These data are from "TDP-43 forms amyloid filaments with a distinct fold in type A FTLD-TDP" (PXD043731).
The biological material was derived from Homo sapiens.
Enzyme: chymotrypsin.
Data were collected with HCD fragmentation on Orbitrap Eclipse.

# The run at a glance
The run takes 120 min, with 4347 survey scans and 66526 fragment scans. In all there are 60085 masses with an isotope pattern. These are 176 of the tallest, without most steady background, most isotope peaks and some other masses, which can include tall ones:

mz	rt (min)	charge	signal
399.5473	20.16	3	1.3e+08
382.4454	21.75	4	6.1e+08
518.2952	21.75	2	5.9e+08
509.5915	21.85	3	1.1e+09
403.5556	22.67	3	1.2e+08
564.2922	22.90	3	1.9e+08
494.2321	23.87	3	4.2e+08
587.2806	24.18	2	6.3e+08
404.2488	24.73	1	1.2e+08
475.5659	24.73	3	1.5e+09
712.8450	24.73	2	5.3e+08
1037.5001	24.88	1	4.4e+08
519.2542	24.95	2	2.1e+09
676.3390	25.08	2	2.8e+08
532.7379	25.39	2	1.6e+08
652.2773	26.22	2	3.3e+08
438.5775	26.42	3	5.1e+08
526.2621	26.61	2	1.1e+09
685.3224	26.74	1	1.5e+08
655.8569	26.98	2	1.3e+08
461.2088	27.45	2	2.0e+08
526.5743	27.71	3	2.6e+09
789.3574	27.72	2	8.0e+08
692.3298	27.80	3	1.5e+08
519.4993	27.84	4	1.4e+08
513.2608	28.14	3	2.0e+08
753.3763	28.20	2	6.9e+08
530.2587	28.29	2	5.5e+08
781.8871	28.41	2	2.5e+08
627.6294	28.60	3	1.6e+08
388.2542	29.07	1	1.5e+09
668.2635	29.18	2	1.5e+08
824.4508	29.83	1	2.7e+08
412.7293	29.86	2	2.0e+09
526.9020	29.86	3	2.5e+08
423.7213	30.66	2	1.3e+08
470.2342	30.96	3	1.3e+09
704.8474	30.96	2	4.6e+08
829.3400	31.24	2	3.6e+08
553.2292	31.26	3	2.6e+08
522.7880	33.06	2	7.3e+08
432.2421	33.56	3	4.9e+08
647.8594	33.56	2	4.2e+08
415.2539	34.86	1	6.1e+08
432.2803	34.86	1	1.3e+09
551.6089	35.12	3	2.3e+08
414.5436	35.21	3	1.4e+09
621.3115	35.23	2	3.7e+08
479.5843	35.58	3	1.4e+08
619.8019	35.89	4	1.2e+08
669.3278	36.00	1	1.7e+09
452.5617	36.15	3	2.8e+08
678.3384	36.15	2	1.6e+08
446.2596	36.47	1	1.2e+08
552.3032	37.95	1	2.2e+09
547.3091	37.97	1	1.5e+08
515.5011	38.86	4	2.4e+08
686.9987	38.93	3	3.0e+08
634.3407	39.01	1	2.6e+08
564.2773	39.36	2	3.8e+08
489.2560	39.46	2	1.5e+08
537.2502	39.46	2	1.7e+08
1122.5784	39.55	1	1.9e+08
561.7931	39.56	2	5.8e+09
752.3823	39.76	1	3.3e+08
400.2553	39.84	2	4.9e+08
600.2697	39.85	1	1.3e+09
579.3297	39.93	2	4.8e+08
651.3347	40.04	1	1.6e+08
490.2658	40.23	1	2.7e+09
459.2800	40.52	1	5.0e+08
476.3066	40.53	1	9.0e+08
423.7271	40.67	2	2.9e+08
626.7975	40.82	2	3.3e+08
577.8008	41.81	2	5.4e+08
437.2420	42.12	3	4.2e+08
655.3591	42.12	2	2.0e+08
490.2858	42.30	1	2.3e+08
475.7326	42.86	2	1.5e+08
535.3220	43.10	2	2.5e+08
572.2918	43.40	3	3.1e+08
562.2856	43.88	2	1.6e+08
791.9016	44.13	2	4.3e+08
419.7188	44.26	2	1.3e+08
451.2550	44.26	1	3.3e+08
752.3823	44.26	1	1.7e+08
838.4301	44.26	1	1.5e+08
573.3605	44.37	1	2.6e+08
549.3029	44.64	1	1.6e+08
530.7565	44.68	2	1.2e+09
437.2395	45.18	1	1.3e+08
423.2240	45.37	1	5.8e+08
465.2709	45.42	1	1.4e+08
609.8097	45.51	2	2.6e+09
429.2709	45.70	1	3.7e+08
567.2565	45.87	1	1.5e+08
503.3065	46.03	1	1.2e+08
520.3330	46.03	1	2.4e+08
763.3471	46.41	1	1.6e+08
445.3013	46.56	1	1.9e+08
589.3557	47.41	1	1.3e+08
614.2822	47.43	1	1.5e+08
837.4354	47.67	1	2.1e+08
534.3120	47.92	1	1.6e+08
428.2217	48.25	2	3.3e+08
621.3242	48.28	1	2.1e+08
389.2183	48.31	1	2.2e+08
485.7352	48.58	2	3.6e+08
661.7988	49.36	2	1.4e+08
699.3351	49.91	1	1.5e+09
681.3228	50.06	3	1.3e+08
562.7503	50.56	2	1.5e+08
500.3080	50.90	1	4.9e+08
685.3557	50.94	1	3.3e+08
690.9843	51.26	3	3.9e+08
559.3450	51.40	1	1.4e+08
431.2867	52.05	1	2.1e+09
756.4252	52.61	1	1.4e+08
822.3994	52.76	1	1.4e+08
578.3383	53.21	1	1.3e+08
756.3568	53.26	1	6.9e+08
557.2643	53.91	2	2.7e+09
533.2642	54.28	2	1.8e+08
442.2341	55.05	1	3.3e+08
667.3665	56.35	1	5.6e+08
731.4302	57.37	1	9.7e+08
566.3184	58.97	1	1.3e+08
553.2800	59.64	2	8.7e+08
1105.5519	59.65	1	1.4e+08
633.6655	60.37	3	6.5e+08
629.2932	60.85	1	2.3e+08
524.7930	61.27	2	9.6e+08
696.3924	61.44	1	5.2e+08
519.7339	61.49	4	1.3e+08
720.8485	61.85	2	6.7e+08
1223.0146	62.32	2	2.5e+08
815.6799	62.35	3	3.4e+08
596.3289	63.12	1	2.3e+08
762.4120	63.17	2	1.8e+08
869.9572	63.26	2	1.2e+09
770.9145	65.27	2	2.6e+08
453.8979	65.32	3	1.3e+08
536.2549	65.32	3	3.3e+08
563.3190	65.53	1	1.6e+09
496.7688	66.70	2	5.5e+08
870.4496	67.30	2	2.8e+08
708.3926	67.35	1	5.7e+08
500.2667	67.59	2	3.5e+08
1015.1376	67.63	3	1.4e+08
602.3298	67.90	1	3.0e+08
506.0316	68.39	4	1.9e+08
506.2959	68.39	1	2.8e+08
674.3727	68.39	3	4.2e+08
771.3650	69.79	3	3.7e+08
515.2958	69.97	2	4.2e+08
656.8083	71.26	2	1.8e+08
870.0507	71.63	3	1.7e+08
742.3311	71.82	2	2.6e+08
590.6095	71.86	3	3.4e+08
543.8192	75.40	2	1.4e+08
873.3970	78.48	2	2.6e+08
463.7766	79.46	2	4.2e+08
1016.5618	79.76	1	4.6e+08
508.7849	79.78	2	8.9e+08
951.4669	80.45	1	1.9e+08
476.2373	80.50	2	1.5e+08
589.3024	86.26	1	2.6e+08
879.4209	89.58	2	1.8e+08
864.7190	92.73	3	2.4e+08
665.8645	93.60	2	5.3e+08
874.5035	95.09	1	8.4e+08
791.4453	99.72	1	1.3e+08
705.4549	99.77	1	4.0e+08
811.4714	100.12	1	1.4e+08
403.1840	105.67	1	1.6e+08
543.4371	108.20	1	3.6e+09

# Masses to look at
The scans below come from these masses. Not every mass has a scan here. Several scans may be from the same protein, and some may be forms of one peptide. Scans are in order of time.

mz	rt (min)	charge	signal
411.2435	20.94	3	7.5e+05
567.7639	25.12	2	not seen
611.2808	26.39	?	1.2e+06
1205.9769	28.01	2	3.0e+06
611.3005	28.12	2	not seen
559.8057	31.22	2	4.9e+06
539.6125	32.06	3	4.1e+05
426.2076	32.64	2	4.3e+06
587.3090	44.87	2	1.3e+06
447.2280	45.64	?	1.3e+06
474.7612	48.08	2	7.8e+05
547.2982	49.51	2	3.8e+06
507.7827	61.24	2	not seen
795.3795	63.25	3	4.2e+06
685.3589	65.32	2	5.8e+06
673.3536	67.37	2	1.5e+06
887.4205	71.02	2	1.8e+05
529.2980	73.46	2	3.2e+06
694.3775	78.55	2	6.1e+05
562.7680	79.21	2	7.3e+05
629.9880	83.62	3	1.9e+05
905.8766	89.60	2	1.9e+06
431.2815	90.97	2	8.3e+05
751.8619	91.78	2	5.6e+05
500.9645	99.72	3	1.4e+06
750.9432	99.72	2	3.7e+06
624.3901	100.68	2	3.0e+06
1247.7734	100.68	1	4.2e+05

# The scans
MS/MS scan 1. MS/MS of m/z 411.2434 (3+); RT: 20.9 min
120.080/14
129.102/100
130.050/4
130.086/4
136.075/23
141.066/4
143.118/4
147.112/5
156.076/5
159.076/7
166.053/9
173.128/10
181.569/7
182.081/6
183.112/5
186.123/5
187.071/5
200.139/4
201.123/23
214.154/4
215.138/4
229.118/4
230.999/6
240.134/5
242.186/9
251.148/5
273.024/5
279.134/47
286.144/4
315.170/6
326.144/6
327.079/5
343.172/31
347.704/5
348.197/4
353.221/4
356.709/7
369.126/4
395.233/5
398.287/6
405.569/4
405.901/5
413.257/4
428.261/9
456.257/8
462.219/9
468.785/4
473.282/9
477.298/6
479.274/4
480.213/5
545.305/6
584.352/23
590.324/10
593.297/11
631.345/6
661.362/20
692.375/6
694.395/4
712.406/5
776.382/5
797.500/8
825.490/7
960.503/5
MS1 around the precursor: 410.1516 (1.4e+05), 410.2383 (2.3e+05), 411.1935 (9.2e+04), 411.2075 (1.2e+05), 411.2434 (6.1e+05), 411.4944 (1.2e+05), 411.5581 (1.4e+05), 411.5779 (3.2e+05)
Annotation:
182.081 → y1
279.134 → y2
242.186 → b2
584.352 → b5
712.406 → b6
356.709 → b6^2+
825.490 → b7
477.298 → b8^2+
631.345 → y5-17
353.221 → b3-18
694.395 → b6-18
347.704 → b6-18^2+
348.197 → b6-17^2+
468.785 → b8-17^2+
797.500 → a7
405.569 → precursor-17^3+
343.172 → int EGR
136.075 → imm(Y)
405.901 → precursor-17^3+ iso1
Possible peptides:
1) LKEGRQIKPY (confidence 98%)
From: Proteasome subunit beta type-3 (PSMB3, P49720)

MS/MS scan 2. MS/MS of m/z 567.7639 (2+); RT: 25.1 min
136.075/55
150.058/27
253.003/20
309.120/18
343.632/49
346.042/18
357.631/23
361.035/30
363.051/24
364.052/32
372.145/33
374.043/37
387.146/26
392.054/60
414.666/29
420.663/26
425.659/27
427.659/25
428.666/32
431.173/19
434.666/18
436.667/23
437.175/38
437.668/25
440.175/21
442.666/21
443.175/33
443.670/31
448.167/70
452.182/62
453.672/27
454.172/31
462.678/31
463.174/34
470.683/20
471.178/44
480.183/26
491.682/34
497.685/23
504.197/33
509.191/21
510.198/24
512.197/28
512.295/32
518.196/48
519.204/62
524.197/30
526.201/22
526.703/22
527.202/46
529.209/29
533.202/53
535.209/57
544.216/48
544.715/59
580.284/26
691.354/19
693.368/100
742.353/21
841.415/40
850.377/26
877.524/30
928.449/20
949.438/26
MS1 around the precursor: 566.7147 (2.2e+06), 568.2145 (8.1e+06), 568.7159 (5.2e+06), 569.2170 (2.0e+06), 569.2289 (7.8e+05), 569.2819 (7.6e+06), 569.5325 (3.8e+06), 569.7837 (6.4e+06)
Annotation:
150.058 → y1
850.377 → y8
949.438 → y9
742.353 → b7
841.415 → b8
928.449 → b9
Possible peptides:
1) NAVDRDAVSGM (confidence 90%)
From: Proteasome subunit beta type-3 (PSMB3, P49720)

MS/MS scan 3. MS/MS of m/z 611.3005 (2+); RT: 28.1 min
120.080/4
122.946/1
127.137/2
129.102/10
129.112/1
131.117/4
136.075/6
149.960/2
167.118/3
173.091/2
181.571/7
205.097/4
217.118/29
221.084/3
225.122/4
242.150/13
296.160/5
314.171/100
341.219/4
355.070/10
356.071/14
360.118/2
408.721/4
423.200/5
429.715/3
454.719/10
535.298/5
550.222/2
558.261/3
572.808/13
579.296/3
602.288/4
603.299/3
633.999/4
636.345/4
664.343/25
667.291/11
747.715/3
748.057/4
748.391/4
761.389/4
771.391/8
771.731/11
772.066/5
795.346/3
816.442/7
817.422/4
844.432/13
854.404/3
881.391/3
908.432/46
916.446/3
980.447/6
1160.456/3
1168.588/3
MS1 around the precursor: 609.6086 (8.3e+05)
Annotation:
217.118 → y2
314.171 → y3
558.261 → y5
881.391 → y8
980.447 → y9
242.150 → b2
341.219 → b3
535.298 → b5
664.343 → b6
761.389 → b7
908.432 → b8
454.719 → b8^2+
296.160 → y3-18
225.122 → b2-17
844.432 → b8-64
636.345 → a6
602.288 → precursor-18^2+
423.200 → int VGHE
Possible peptides:
1) IQVGHEPM[Oxidation]PPT (confidence 98%)
From: Mitochondrial carrier homolog 1 (MTCH1, Q9NZJ7)

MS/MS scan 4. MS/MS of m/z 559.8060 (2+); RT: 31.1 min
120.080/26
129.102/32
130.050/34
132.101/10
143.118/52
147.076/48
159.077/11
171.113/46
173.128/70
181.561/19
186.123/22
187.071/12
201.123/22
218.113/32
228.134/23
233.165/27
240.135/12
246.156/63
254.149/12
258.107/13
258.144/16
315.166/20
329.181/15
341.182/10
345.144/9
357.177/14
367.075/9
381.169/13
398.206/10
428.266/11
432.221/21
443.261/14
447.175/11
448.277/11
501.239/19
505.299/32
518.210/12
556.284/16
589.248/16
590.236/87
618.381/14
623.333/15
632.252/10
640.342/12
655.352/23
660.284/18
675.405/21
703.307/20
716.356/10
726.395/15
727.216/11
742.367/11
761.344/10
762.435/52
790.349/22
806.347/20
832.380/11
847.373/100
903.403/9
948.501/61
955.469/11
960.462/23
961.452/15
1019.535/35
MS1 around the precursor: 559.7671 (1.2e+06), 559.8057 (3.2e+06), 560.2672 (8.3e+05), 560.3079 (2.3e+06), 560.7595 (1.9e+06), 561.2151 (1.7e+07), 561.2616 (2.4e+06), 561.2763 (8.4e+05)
Annotation:
132.101 → y1
448.277 → y4
505.299 → y5
618.381 → y6
675.405 → y7
762.435 → y8
948.501 → y10
1019.535 → y11
171.113 → b2
228.134 → b3
357.177 → b4
143.118 → a2
329.181 → a4
240.135 → int SGL-18
258.107 → int AGE
258.144 → int SGL
315.166 → int SGLG
Possible peptides:
1) VAGESGLGKSTL (confidence 99%)
From: Septin-5 (SEPTIN5, Q99719) (or a close relative)

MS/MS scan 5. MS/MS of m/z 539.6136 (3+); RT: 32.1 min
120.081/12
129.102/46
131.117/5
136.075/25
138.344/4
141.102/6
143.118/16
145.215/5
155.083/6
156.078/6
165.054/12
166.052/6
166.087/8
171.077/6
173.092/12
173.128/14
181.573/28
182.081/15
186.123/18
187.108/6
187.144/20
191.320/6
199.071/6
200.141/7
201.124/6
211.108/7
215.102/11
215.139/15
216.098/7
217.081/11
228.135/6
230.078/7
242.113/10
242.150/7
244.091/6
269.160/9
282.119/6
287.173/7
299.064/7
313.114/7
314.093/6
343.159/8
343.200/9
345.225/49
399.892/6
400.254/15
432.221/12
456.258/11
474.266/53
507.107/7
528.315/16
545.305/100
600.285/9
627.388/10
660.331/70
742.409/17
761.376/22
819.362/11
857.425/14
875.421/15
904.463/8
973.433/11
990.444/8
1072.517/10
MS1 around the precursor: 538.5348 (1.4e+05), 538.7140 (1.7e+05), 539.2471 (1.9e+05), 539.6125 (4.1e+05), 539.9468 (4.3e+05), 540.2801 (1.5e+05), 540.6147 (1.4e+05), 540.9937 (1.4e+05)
Annotation:
345.225 → y3
474.266 → y4
545.305 → y5
660.331 → y6
761.376 → y7
875.421 → y8
990.444 → y9
186.123 → b2
287.173 → b3
400.254 → b4
528.315 → b5
627.388 → b6
742.409 → b7
1072.517 → b10
456.258 → y4-18
600.285 → y11-18^2+
269.160 → b3-18
187.108 → int VD-28
187.144 → int TI-28
199.071 → int TD-18
200.141 → int QV-28
215.102 → int VD
215.139 → int TI
216.098 → int NT
217.081 → int TD
228.135 → int QV
230.078 → int DN
242.150 → int IQ
343.159 → int QVD
343.200 → int TIQ
Possible peptides:
1) GKTIQVDNTDAEGRL (confidence 99%)
From: Cytosol aminopeptidase (LAP3, P28838)

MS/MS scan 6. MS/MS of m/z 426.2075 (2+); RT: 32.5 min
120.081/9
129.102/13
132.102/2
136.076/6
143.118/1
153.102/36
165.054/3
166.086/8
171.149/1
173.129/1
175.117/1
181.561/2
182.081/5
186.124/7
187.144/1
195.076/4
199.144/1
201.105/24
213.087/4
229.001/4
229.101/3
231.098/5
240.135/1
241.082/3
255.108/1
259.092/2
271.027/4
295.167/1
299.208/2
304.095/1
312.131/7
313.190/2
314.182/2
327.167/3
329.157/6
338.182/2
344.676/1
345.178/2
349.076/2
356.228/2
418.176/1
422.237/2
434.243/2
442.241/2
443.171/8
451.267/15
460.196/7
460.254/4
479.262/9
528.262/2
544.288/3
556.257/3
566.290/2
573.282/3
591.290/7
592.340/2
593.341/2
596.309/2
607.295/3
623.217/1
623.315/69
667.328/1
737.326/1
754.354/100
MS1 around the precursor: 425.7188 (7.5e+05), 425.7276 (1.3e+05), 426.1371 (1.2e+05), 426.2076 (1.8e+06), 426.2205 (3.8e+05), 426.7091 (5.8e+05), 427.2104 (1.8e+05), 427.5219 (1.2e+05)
Annotation:
182.081 → y1
295.167 → y2
451.267 → y3
566.290 → y4
623.315 → y5
754.354 → y6
229.101 → b2
434.243 → y3-17
737.326 → y6-17
201.105 → a2
304.095 → int MGD
329.157 → int GDR
442.241 → int GDRL
460.196 → int MGDR
136.076 → imm(Y)
Possible peptides:
1) PMGDRLY (confidence 99%)
From: Proteasome subunit beta type-3 (PSMB3, P49720)

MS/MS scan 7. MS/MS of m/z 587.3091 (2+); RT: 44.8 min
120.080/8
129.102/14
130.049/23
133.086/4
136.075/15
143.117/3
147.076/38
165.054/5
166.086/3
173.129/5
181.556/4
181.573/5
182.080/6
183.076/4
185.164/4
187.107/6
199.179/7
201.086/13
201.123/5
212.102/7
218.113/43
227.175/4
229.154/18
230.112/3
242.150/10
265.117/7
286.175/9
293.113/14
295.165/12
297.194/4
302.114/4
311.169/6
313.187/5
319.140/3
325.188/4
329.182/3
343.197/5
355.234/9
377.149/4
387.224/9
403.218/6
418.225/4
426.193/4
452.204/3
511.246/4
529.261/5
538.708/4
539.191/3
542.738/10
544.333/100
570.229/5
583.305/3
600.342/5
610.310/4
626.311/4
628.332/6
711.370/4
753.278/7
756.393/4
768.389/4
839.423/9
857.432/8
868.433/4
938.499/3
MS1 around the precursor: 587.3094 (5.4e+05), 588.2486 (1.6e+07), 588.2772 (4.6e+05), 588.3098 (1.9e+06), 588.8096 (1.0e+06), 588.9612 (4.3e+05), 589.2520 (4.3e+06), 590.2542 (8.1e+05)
Annotation:
147.076 → y1
218.113 → y2
418.225 → y4
242.150 → b3
313.187 → b4
529.261 → b6
628.332 → b7
756.393 → b8
857.432 → b9
130.049 → y1-17
201.086 → y2-17
511.246 → b6-18
610.310 → b7-18
839.423 → b9-18
938.499 → b10-18
286.175 → int LAT
311.169 → int VQT-18
329.182 → int VQT
343.197 → int GLAT
Possible peptides:
1) AGLATDVQTVAQ (confidence 99%)
From: Proteasome subunit beta type-3 (PSMB3, P49720)

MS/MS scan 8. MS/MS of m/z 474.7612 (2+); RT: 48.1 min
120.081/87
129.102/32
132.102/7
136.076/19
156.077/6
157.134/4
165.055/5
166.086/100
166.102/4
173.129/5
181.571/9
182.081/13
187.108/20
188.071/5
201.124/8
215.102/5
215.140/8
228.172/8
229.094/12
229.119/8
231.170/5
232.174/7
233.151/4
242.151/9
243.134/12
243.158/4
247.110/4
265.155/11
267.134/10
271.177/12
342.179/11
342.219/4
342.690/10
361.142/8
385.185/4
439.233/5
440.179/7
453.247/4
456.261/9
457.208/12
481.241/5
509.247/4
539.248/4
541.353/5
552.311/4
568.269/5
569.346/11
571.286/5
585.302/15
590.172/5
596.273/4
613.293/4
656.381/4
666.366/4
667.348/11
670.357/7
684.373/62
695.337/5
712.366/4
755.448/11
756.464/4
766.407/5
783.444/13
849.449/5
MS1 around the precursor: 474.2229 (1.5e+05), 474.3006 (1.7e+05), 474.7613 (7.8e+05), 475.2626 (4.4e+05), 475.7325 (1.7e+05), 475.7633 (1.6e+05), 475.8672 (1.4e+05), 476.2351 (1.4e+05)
Annotation:
166.086 → y1
265.155 → y2
849.449 → y7
228.172 → b2
342.219 → b3
456.261 → b4
569.346 → b5
684.373 → b6
342.690 → b6^2+
783.444 → b7
439.233 → b4-17
552.311 → b5-17
666.366 → b6-18
667.348 → b6-17
766.407 → b7-17
541.353 → a5
656.381 → a6
755.448 → a7
187.108 → int DV-28
201.124 → int ID-28
215.102 → int DV
229.094 → int NN
229.119 → int ID
342.179 → int NNI
457.208 → int NNID
120.081 → imm(F)
Possible peptides:
1) VKNNIDVF (confidence 99%)
From: AP-2 complex subunit beta (AP2B1, P63010) (or a close relative)

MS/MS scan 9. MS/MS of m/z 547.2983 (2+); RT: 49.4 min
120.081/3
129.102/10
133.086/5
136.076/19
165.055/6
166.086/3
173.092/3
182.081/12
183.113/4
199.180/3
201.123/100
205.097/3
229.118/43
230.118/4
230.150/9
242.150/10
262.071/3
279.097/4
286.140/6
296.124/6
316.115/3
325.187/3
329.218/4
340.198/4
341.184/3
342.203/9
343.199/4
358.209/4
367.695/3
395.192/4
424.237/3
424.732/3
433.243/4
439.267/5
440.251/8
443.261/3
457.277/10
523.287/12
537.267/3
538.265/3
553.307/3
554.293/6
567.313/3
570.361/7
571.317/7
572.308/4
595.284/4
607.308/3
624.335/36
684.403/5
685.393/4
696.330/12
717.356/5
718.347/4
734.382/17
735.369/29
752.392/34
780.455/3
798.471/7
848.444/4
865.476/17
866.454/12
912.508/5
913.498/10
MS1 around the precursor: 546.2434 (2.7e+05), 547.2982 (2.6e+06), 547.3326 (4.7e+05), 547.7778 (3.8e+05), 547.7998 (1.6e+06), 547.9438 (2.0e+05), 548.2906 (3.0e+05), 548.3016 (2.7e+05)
Annotation:
182.081 → y1
296.124 → y2
395.192 → y3
523.287 → y4
624.335 → y5
752.392 → y6
865.476 → y7
433.243 → y7^2+
229.118 → b2
342.203 → b3
798.471 → b7
912.508 → b8
279.097 → y2-17
607.308 → y5-17
734.382 → y6-18
735.369 → y6-17
367.695 → y6-18^2+
848.444 → y7-17
424.237 → y7-18^2+
424.732 → y7-17^2+
780.455 → b7-18
201.123 → a2
230.150 → int TK
242.150 → int IQ
325.187 → int IQT-18
329.218 → int TKV
340.198 → int QTK-18
343.199 → int IQT
358.209 → int QTK
443.261 → int TKVN
457.277 → int QTKV
136.076 → imm(Y)
Possible peptides:
1) DLIQTKVNY (confidence 99%)
From: AP-2 complex subunit beta (AP2B1, P63010) (or a close relative)

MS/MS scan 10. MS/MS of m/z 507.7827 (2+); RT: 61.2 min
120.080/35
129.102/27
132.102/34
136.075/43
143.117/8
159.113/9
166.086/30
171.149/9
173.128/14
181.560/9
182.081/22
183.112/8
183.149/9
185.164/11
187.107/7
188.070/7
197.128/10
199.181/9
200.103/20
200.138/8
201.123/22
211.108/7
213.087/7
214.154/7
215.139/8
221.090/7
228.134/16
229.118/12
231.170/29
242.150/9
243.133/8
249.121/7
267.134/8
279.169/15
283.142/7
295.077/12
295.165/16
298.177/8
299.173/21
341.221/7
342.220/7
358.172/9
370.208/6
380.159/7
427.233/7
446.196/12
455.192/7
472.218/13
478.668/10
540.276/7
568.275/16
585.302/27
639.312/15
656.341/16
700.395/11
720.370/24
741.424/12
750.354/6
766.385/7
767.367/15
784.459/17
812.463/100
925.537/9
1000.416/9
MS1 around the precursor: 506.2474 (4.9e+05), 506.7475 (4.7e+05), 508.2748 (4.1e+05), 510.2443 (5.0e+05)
Annotation:
132.102 → y1
231.170 → y2
358.172 → b4
472.218 → b5
585.302 → b6
656.341 → b7
341.221 → y3-18
455.192 → b5-17
568.275 → b6-17
639.312 → b7-17
766.385 → b8-18
767.367 → b8-17
299.173 → int ANI
370.208 → int ANIA
427.233 → int QANI
Possible peptides:
1) ASQANIAQVL (confidence 98%)
From: AP-2 complex subunit beta (AP2B1, P63010) (or a close relative)

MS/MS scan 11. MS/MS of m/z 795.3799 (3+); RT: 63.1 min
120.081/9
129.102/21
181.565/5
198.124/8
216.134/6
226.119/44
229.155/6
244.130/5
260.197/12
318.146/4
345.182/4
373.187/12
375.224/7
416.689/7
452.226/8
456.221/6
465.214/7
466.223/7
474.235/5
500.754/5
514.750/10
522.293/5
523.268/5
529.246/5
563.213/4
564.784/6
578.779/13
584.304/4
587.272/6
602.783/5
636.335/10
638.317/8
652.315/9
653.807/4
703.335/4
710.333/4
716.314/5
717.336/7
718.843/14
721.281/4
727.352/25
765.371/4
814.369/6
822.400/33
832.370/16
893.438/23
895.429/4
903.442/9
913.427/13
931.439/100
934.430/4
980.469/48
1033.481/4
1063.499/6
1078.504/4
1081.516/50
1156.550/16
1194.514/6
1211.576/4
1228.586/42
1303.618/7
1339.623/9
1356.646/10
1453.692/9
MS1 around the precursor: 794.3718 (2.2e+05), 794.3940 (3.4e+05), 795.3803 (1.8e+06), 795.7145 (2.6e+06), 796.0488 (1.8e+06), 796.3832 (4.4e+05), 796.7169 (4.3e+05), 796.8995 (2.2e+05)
Annotation:
260.197 → y2
375.224 → y3
522.293 → y4
636.335 → y5
822.400 → y7
893.438 → y8
980.469 → y9
1081.516 → y10
1228.586 → y11
1356.646 → y12
1453.692 → y13
727.352 → y13^2+
216.134 → b2
717.336 → b6
832.370 → b7
416.689 → b7^2+
931.439 → b8
466.223 → b8^2+
514.750 → b9^2+
1156.550 → b10
578.779 → b10^2+
1303.618 → b11
652.315 → b11^2+
1063.499 → y10-18
1339.623 → y12-17
718.843 → y13-17^2+
198.124 → b2-18
584.304 → b5-18
913.427 → b8-18
903.442 → a8
226.119 → int PQ
244.130 → int DK
373.187 → int PQF
474.235 → int PQFT
120.081 → imm(F)
Possible peptides:
1) SKEKEDDVPQFTSAGENFDKL (confidence 99%)
From: Cytosol aminopeptidase (LAP3, P28838)

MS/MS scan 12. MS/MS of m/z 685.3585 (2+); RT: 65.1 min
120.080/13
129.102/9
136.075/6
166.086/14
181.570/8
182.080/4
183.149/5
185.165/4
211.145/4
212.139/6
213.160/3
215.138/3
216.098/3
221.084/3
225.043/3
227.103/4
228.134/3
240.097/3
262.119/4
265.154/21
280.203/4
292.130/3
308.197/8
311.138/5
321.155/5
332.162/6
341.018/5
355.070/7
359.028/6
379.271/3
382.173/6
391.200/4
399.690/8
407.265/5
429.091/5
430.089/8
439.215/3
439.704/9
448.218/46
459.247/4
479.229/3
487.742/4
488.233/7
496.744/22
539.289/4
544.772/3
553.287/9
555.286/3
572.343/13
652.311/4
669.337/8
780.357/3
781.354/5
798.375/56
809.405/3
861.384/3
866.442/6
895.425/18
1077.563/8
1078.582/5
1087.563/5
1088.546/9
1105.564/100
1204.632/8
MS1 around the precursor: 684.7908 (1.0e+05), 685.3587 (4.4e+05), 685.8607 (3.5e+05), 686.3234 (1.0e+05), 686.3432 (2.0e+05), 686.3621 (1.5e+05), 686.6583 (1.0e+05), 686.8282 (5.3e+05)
Annotation:
166.086 → y1
265.154 → y2
572.343 → y5
555.286 → b6
669.337 → b7
798.375 → b8
399.690 → b8^2+
895.425 → b9
448.218 → b9^2+
496.744 → b10^2+
1105.564 → b11
553.287 → b11^2+
1204.632 → b12
652.311 → b7-17
780.357 → b8-18
781.354 → b8-17
439.215 → b9-18^2+
439.704 → b9-17^2+
487.742 → b10-18^2+
488.233 → b10-17^2+
1087.563 → b11-18
1088.546 → b11-17
544.772 → b11-17^2+
1077.563 → a11
183.149 → int PL-28
185.165 → int LV-28
211.145 → int PL
213.160 → int LV
227.103 → int EP
308.197 → int PPL
407.265 → int PPLV
120.080 → imm(F)
Possible peptides:
1) KGSPNANEPPLVF (confidence 99%)
From: Cytosol aminopeptidase (LAP3, P28838)

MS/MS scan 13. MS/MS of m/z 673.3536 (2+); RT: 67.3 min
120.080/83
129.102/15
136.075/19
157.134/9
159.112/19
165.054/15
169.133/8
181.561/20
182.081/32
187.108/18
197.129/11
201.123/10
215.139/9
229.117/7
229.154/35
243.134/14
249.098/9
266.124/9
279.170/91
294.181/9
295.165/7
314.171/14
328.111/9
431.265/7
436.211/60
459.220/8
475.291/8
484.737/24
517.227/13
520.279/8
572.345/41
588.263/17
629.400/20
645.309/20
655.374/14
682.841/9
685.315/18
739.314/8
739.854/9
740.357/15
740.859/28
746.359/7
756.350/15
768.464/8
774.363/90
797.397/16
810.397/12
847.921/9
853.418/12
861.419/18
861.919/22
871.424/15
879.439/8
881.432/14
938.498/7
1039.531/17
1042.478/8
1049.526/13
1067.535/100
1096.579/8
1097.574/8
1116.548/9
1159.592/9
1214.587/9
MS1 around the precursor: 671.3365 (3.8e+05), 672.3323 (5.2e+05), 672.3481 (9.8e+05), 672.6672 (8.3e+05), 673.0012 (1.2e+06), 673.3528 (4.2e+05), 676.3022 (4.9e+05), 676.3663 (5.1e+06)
Annotation:
279.170 → y2
475.291 → y4
572.345 → y5
1159.592 → y11
187.108 → b2
774.363 → b8
436.211 → b9^2+
484.737 → b10^2+
1067.535 → b11
756.350 → b8-18
1049.526 → b11-18
159.112 → a2
169.133 → int PV-28
197.129 → int PV
294.181 → int PPV
120.080 → imm(F)
Possible peptides:
1) SVAKGSDEPPVFL (confidence 99%)
From: Cytosol aminopeptidase (LAP3, P28838)

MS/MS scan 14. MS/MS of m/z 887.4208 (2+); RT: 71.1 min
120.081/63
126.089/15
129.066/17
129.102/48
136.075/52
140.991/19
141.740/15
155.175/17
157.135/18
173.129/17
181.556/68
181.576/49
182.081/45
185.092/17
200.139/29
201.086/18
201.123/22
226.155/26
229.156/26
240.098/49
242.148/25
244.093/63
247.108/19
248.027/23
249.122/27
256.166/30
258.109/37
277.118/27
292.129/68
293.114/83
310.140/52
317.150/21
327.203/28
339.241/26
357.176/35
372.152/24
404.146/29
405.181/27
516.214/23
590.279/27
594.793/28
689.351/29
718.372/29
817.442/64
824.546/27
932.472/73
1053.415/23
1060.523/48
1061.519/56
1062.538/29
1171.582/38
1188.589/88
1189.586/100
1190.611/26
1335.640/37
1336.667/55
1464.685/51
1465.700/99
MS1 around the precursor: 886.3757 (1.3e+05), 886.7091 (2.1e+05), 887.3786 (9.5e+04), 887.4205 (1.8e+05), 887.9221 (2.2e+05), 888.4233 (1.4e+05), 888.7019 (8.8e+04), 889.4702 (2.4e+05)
Annotation:
182.081 → y1
310.140 → y2
226.155 → b2
339.241 → b3
718.372 → b6
817.442 → b7
932.472 → b8
1060.523 → b9
1188.589 → b10
594.793 → b10^2+
1335.640 → b11
1464.685 → b12
292.129 → y2-18
293.114 → y2-17
1171.582 → b10-17
372.152 → int DQQ
590.279 → int PITDY
689.351 → int PITDYV
120.081 → imm(F)
136.075 → imm(Y)
1061.519 → b9 iso1
1189.586 → b10 iso1
Possible peptides:
1) KPITDYVDQQFEQY (confidence 99%)
From: Septin-5 (SEPTIN5, Q99719)

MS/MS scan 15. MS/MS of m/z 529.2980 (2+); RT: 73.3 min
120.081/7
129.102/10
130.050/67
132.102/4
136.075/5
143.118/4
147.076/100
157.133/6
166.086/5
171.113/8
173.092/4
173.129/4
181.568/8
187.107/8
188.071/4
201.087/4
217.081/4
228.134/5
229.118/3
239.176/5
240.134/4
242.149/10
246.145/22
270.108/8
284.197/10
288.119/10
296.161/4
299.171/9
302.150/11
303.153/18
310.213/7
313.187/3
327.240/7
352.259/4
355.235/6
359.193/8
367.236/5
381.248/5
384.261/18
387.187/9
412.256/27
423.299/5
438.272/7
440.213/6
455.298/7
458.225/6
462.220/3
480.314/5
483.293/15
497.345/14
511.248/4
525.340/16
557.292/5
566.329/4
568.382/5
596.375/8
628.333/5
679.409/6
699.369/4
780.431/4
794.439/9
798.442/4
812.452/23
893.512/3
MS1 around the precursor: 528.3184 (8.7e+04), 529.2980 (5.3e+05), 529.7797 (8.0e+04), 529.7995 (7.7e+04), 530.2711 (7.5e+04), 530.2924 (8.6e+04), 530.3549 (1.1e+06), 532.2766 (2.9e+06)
Annotation:
147.076 → y1
246.145 → y2
462.220 → y4
171.113 → b2
284.197 → b3
355.235 → b4
412.256 → b5
525.340 → b6
596.375 → b7
812.452 → b9
130.050 → y1-17
228.134 → y2-18
229.118 → y2-17
628.333 → y6-18
679.409 → b8-18
794.439 → b9-18
893.512 → b10-18
143.118 → a2
327.240 → a4
384.261 → a5
497.345 → a6
568.382 → a7
173.092 → int AT
217.081 → int TD
242.149 → int GLA
270.108 → int ATD-18
288.119 → int ATD
299.171 → int GLAG
313.187 → int AGLA
387.187 → int ATDV
Possible peptides:
1) IGLAGLATDVQ (confidence 99%)
From: Proteasome subunit beta type-3 (PSMB3, P49720)

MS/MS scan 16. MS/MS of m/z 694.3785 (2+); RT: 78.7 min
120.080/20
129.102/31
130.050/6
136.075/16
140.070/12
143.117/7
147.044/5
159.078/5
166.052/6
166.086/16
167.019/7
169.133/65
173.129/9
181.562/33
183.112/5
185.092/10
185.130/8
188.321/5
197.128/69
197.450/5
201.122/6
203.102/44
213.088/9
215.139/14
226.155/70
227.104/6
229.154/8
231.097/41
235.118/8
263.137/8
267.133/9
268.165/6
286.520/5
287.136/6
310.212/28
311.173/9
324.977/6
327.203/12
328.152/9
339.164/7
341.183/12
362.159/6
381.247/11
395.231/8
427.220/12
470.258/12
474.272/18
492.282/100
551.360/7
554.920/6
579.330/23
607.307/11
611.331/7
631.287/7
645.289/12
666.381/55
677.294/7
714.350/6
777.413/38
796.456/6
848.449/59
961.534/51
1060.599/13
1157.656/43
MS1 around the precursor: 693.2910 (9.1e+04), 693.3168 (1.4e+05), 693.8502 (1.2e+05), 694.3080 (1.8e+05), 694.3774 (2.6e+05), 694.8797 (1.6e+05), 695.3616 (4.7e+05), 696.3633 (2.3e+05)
Annotation:
166.086 → y1
267.133 → y2
395.231 → y3
492.282 → y4
607.307 → y5
777.413 → y7
848.449 → y8
961.534 → y9
1060.599 → y10
1157.656 → y11
579.330 → y11^2+
231.097 → b2
328.152 → b3
427.220 → b4
474.272 → y4-18
213.088 → b2-18
203.102 → a2
169.133 → int PV-28
185.130 → int IA
197.128 → int PV
226.155 → int PK
227.104 → int EP
310.212 → int PVI
327.203 → int PKT
341.183 → int DPK
381.247 → int PVIA
120.080 → imm(F)
Possible peptides:
1) TEPVIAGLDPKTF (confidence 99%)
From: Proteasome subunit beta type-3 (PSMB3, P49720)

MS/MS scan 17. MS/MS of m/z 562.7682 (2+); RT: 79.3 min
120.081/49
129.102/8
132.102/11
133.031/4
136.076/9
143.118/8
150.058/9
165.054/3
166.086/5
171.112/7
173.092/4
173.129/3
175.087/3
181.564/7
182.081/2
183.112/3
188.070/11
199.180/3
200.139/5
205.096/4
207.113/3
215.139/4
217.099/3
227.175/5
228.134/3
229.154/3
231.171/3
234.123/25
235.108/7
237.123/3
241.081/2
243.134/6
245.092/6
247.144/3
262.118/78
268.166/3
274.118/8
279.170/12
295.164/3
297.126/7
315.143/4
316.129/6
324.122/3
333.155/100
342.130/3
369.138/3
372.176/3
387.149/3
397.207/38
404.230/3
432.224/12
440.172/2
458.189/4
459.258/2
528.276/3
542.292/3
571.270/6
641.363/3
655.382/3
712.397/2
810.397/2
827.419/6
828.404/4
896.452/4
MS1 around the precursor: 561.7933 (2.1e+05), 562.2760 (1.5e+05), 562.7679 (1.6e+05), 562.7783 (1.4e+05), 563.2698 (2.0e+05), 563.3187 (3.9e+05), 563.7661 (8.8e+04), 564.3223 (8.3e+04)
Annotation:
132.102 → y1
279.170 → y2
243.134 → b2
372.176 → b3
571.270 → b5
215.139 → a2
120.081 → imm(F)
Possible peptides:
1) IEEQAMGSFL (confidence 65%)
2) another sequence or form (confidence 35%)
From: Cytosol aminopeptidase (LAP3, P28838), if the peptide is right

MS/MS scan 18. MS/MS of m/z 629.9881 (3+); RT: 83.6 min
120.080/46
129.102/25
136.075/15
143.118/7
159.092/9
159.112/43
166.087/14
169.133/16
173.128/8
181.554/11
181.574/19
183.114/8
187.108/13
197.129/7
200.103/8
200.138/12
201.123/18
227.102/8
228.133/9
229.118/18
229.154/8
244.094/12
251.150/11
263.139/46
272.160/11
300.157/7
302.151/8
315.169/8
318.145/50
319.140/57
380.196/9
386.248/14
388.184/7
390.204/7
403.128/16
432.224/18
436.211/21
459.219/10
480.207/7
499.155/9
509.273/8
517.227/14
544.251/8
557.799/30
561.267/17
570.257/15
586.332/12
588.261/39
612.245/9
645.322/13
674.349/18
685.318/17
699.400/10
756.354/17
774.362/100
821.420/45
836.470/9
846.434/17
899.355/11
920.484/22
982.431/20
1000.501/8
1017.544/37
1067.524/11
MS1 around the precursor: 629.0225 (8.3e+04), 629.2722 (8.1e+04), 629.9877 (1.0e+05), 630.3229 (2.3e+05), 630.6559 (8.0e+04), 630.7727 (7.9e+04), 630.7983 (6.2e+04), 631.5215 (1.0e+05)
Relative to scan 13, the neutral mass is about 542.25 Da heavier. Recurring here: that scan's b2, b8 and b9^2+. Shifted by that mass: scan 13's y2 to 821.420 (y6 here), y4 to 1017.544 (y8 here).
Annotation:
319.140 → y2
432.224 → y3
561.267 → y4
674.349 → y5
821.420 → y6
920.484 → y7
1017.544 → y8
509.273 → y8^2+
557.799 → y9^2+
187.108 → b2
645.322 → b7
774.362 → b8
436.211 → b9^2+
756.354 → b8-18
159.112 → a2
169.133 → int PV-28
197.129 → int PV
200.138 → int AK
227.102 → int EP
251.150 → int IH
388.184 → int KGSD
390.204 → int FLE
120.080 → imm(F)
136.075 → imm(Y)
Possible peptides:
1) SVAKGSDEPPVFLEIHY (confidence 99%)
From: Cytosol aminopeptidase (LAP3, P28838)

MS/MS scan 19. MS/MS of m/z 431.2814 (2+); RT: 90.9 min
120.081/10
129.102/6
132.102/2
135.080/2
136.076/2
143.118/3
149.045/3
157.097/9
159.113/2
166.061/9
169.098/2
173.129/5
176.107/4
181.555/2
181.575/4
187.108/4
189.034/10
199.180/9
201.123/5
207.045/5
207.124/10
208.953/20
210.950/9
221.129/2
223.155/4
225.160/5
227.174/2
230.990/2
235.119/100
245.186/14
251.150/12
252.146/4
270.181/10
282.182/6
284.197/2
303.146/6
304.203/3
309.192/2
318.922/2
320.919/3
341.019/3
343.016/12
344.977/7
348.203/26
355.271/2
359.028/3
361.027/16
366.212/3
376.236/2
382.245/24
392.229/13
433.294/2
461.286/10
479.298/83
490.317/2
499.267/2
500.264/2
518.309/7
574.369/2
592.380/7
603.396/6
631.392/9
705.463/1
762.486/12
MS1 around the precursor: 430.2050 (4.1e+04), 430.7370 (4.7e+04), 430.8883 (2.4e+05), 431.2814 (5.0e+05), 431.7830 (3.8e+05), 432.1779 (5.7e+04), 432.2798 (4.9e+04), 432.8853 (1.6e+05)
Annotation:
132.102 → y1
245.186 → y2
382.245 → y3
479.298 → y4
592.380 → y5
705.463 → y6
762.486 → y7
157.097 → b2
270.181 → b3
309.192 → b6^2+
227.174 → y2-18
461.286 → y4-18
129.102 → a2
284.197 → int GLI
348.203 → int IPH
Possible peptides:
1) VGLIPHLL (confidence 99%)
From: Mitochondrial carrier homolog 1 (MTCH1, Q9NZJ7)

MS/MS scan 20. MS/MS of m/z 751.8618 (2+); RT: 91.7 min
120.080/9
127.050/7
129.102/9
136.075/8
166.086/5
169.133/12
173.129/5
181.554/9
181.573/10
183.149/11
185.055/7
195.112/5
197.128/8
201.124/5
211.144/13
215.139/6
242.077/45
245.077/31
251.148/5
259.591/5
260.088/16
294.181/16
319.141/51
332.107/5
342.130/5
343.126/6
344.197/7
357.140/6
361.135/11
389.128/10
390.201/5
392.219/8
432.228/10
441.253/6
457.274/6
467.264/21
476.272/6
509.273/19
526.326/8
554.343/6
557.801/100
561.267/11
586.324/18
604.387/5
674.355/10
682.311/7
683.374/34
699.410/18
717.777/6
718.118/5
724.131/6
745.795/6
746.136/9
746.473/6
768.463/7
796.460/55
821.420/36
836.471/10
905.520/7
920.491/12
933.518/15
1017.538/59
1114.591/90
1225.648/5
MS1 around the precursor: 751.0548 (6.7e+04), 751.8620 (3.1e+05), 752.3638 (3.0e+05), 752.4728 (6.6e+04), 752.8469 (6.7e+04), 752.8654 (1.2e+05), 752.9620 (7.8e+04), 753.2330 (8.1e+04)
Against scan 18, this peptide measures about 385.23 Da lighter. The peaks in common include scan 18's y3, y4, y5, y6, y7, y8, y8^2+ and y9^2+. Moved by the same mass: that scan's b7 to 260.088 (b3 here), b8 to 389.128 (b4 here).
Annotation:
319.141 → y2
432.228 → y3
561.267 → y4
674.355 → y5
821.420 → y6
920.491 → y7
1017.538 → y8
509.273 → y8^2+
1114.591 → y9
557.801 → y9^2+
260.088 → b3
389.128 → b4
682.311 → b7
127.050 → b2-18
242.077 → b3-18
361.135 → a4
169.133 → int PV-28
195.112 → int PP
197.128 → int PV
245.077 → int DE
251.148 → int IH
294.181 → int PPV
332.107 → int SDE
342.130 → int DEP
344.197 → int PVF
390.201 → int FLE
441.253 → int PPVF
586.324 → int PVFLE
683.374 → int PPVFLE
699.410 → int PVFLEI
120.080 → imm(F)
136.075 → imm(Y)
Possible peptides:
1) GSDEPPVFLEIHY (confidence 99%)
From: Cytosol aminopeptidase (LAP3, P28838)

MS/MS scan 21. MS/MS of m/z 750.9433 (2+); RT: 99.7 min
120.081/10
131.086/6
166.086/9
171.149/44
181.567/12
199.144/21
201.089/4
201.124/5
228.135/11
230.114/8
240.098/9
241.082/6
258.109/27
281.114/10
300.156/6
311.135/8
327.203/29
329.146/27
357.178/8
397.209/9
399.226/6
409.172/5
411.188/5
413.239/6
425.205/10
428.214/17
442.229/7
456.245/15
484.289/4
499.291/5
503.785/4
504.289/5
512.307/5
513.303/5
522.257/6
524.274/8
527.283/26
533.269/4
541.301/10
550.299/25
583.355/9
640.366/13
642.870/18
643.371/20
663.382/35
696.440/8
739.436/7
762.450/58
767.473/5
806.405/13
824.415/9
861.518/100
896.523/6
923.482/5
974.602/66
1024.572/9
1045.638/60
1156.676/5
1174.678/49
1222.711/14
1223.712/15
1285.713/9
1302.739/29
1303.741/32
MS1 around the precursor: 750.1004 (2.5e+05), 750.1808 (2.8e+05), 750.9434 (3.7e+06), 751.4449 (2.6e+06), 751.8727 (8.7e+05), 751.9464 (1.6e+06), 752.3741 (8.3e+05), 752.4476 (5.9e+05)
Annotation:
166.086 → y1
550.299 → y4
663.382 → y5
762.450 → y6
861.518 → y7
974.602 → y8
1045.638 → y9
1174.678 → y10
1302.739 → y11
199.144 → b2
327.203 → b3
456.245 → b4
527.283 → b5
640.366 → b6
739.436 → b7
1222.711 → b11
533.269 → y4-17
1156.676 → y10-18
1285.713 → y11-17
642.870 → y11-18^2+
171.149 → a2
201.089 → int EA
228.135 → int VQ
230.114 → int QE-28
240.098 → int QE-18
258.109 → int QE
311.135 → int QEA-18
329.146 → int QEA
357.178 → int VQE
413.239 → int EAIV
428.214 → int VQEA
442.229 → int QEAI
484.289 → int VIRD
120.081 → imm(F)
643.371 → y11-18^2+ iso1
1223.712 → b11 iso1
1303.741 → y11 iso1
Possible peptides:
1) VVQEAIVVIRDIF (confidence 99%)
From: AP-2 complex subunit beta (AP2B1, P63010)

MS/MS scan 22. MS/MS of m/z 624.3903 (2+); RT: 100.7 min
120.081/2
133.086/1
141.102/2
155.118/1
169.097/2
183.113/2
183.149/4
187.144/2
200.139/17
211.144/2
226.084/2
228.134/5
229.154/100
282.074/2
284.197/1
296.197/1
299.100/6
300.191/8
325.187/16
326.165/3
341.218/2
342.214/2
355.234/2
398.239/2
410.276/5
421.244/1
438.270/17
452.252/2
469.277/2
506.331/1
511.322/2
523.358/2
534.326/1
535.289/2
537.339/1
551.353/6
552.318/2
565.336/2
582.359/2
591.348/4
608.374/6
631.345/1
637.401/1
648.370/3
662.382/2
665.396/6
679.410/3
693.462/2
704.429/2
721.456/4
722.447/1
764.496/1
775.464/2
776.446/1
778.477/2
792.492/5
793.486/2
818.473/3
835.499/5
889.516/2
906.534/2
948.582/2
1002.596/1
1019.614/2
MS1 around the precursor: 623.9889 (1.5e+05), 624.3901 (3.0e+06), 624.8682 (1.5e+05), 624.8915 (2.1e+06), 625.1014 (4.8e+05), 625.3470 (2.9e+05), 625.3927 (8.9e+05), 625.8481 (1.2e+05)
Annotation:
229.154 → y2
300.191 → y3
228.134 → b2
325.187 → b3
438.270 → b4
552.318 → b5
665.396 → b6
778.477 → b7
835.499 → b8
948.582 → b9
1019.614 → b10
211.144 → y2-18
793.486 → y8-17
421.244 → b4-17
535.289 → b5-17
648.370 → b6-17
818.473 → b8-17
1002.596 → b10-17
200.139 → a2
410.276 → a4
637.401 → a6
141.102 → int AP-28
169.097 → int AP
284.197 → int IIG
341.218 → int INI
355.234 → int IGLA
398.239 → int NIIG
551.353 → int PINII
608.374 → int PINIIG
Possible peptides:
1) NLPINIIGLAPL (confidence 99%)
From: Cytosol aminopeptidase (LAP3, P28838)

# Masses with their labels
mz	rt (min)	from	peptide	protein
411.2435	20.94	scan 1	LKEGRQIKPY	PSMB3
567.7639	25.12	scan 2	NAVDRDAVSGM	PSMB3
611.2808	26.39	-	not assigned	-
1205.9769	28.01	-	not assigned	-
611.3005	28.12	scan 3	IQVGHEPM[Oxidation]PPT	MTCH1
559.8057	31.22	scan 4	VAGESGLGKSTL	SEPTIN5 (or a close relative)
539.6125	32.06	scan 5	GKTIQVDNTDAEGRL	LAP3
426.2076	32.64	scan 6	PMGDRLY	PSMB3
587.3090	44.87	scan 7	AGLATDVQTVAQ	PSMB3
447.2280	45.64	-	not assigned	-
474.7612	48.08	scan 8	VKNNIDVF	AP2B1 (or a close relative)
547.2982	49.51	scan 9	DLIQTKVNY	AP2B1 (or a close relative)
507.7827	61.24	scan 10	ASQANIAQVL	AP2B1 (or a close relative)
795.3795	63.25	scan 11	SKEKEDDVPQFTSAGENFDKL	LAP3
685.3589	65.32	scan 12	KGSPNANEPPLVF	LAP3
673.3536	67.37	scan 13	SVAKGSDEPPVFL	LAP3
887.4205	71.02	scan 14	KPITDYVDQQFEQY	SEPTIN5
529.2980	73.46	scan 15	IGLAGLATDVQ	PSMB3
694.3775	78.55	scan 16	TEPVIAGLDPKTF	PSMB3
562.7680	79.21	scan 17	IEEQAMGSFL (uncertain)	LAP3, if the peptide is right
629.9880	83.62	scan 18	SVAKGSDEPPVFLEIHY	LAP3
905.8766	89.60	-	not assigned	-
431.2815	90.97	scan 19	VGLIPHLL	MTCH1
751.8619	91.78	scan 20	GSDEPPVFLEIHY	LAP3
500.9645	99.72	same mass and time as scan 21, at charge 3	VVQEAIVVIRDIF	AP2B1
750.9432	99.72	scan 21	VVQEAIVVIRDIF	AP2B1
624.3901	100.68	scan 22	NLPINIIGLAPL	LAP3
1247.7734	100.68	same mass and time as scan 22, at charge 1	NLPINIIGLAPL	LAP3

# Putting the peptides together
- Scans 1, 2, 6, 7, 15 and 16: 6 peptides of Proteasome subunit beta type-3 (PSMB3, P49720). These scans cover residues 44-65, 76-85, 105-117 and 173-183 of its 205 residues.
- Scans 3 and 19: 2 peptides of Mitochondrial carrier homolog 1 (MTCH1, Q9NZJ7). These scans cover residues 106-116 and 254-261 of its 389 residues.
- Scans 4 and 14: 2 peptides of Septin-5 (SEPTIN5, Q99719). These scans cover residues 49-60 and 123-136 of its 369 residues. 1 of the peptides could also come from a close relative.
- Scans 5, 11, 12, 13, 18, 20 and 22: 7 peptides of Cytosol aminopeptidase (LAP3, P28838). These scans cover residues 42-62, 250-279, 323-334 and 355-369 of its 519 residues. Scan 17 may belong here too.
- Scans 8, 9, 10 and 21: 4 peptides of AP-2 complex subunit beta (AP2B1, P63010). These scans cover residues 346-355, 397-418 and 807-814 of its 937 residues. 3 of the peptides could also come from a close relative.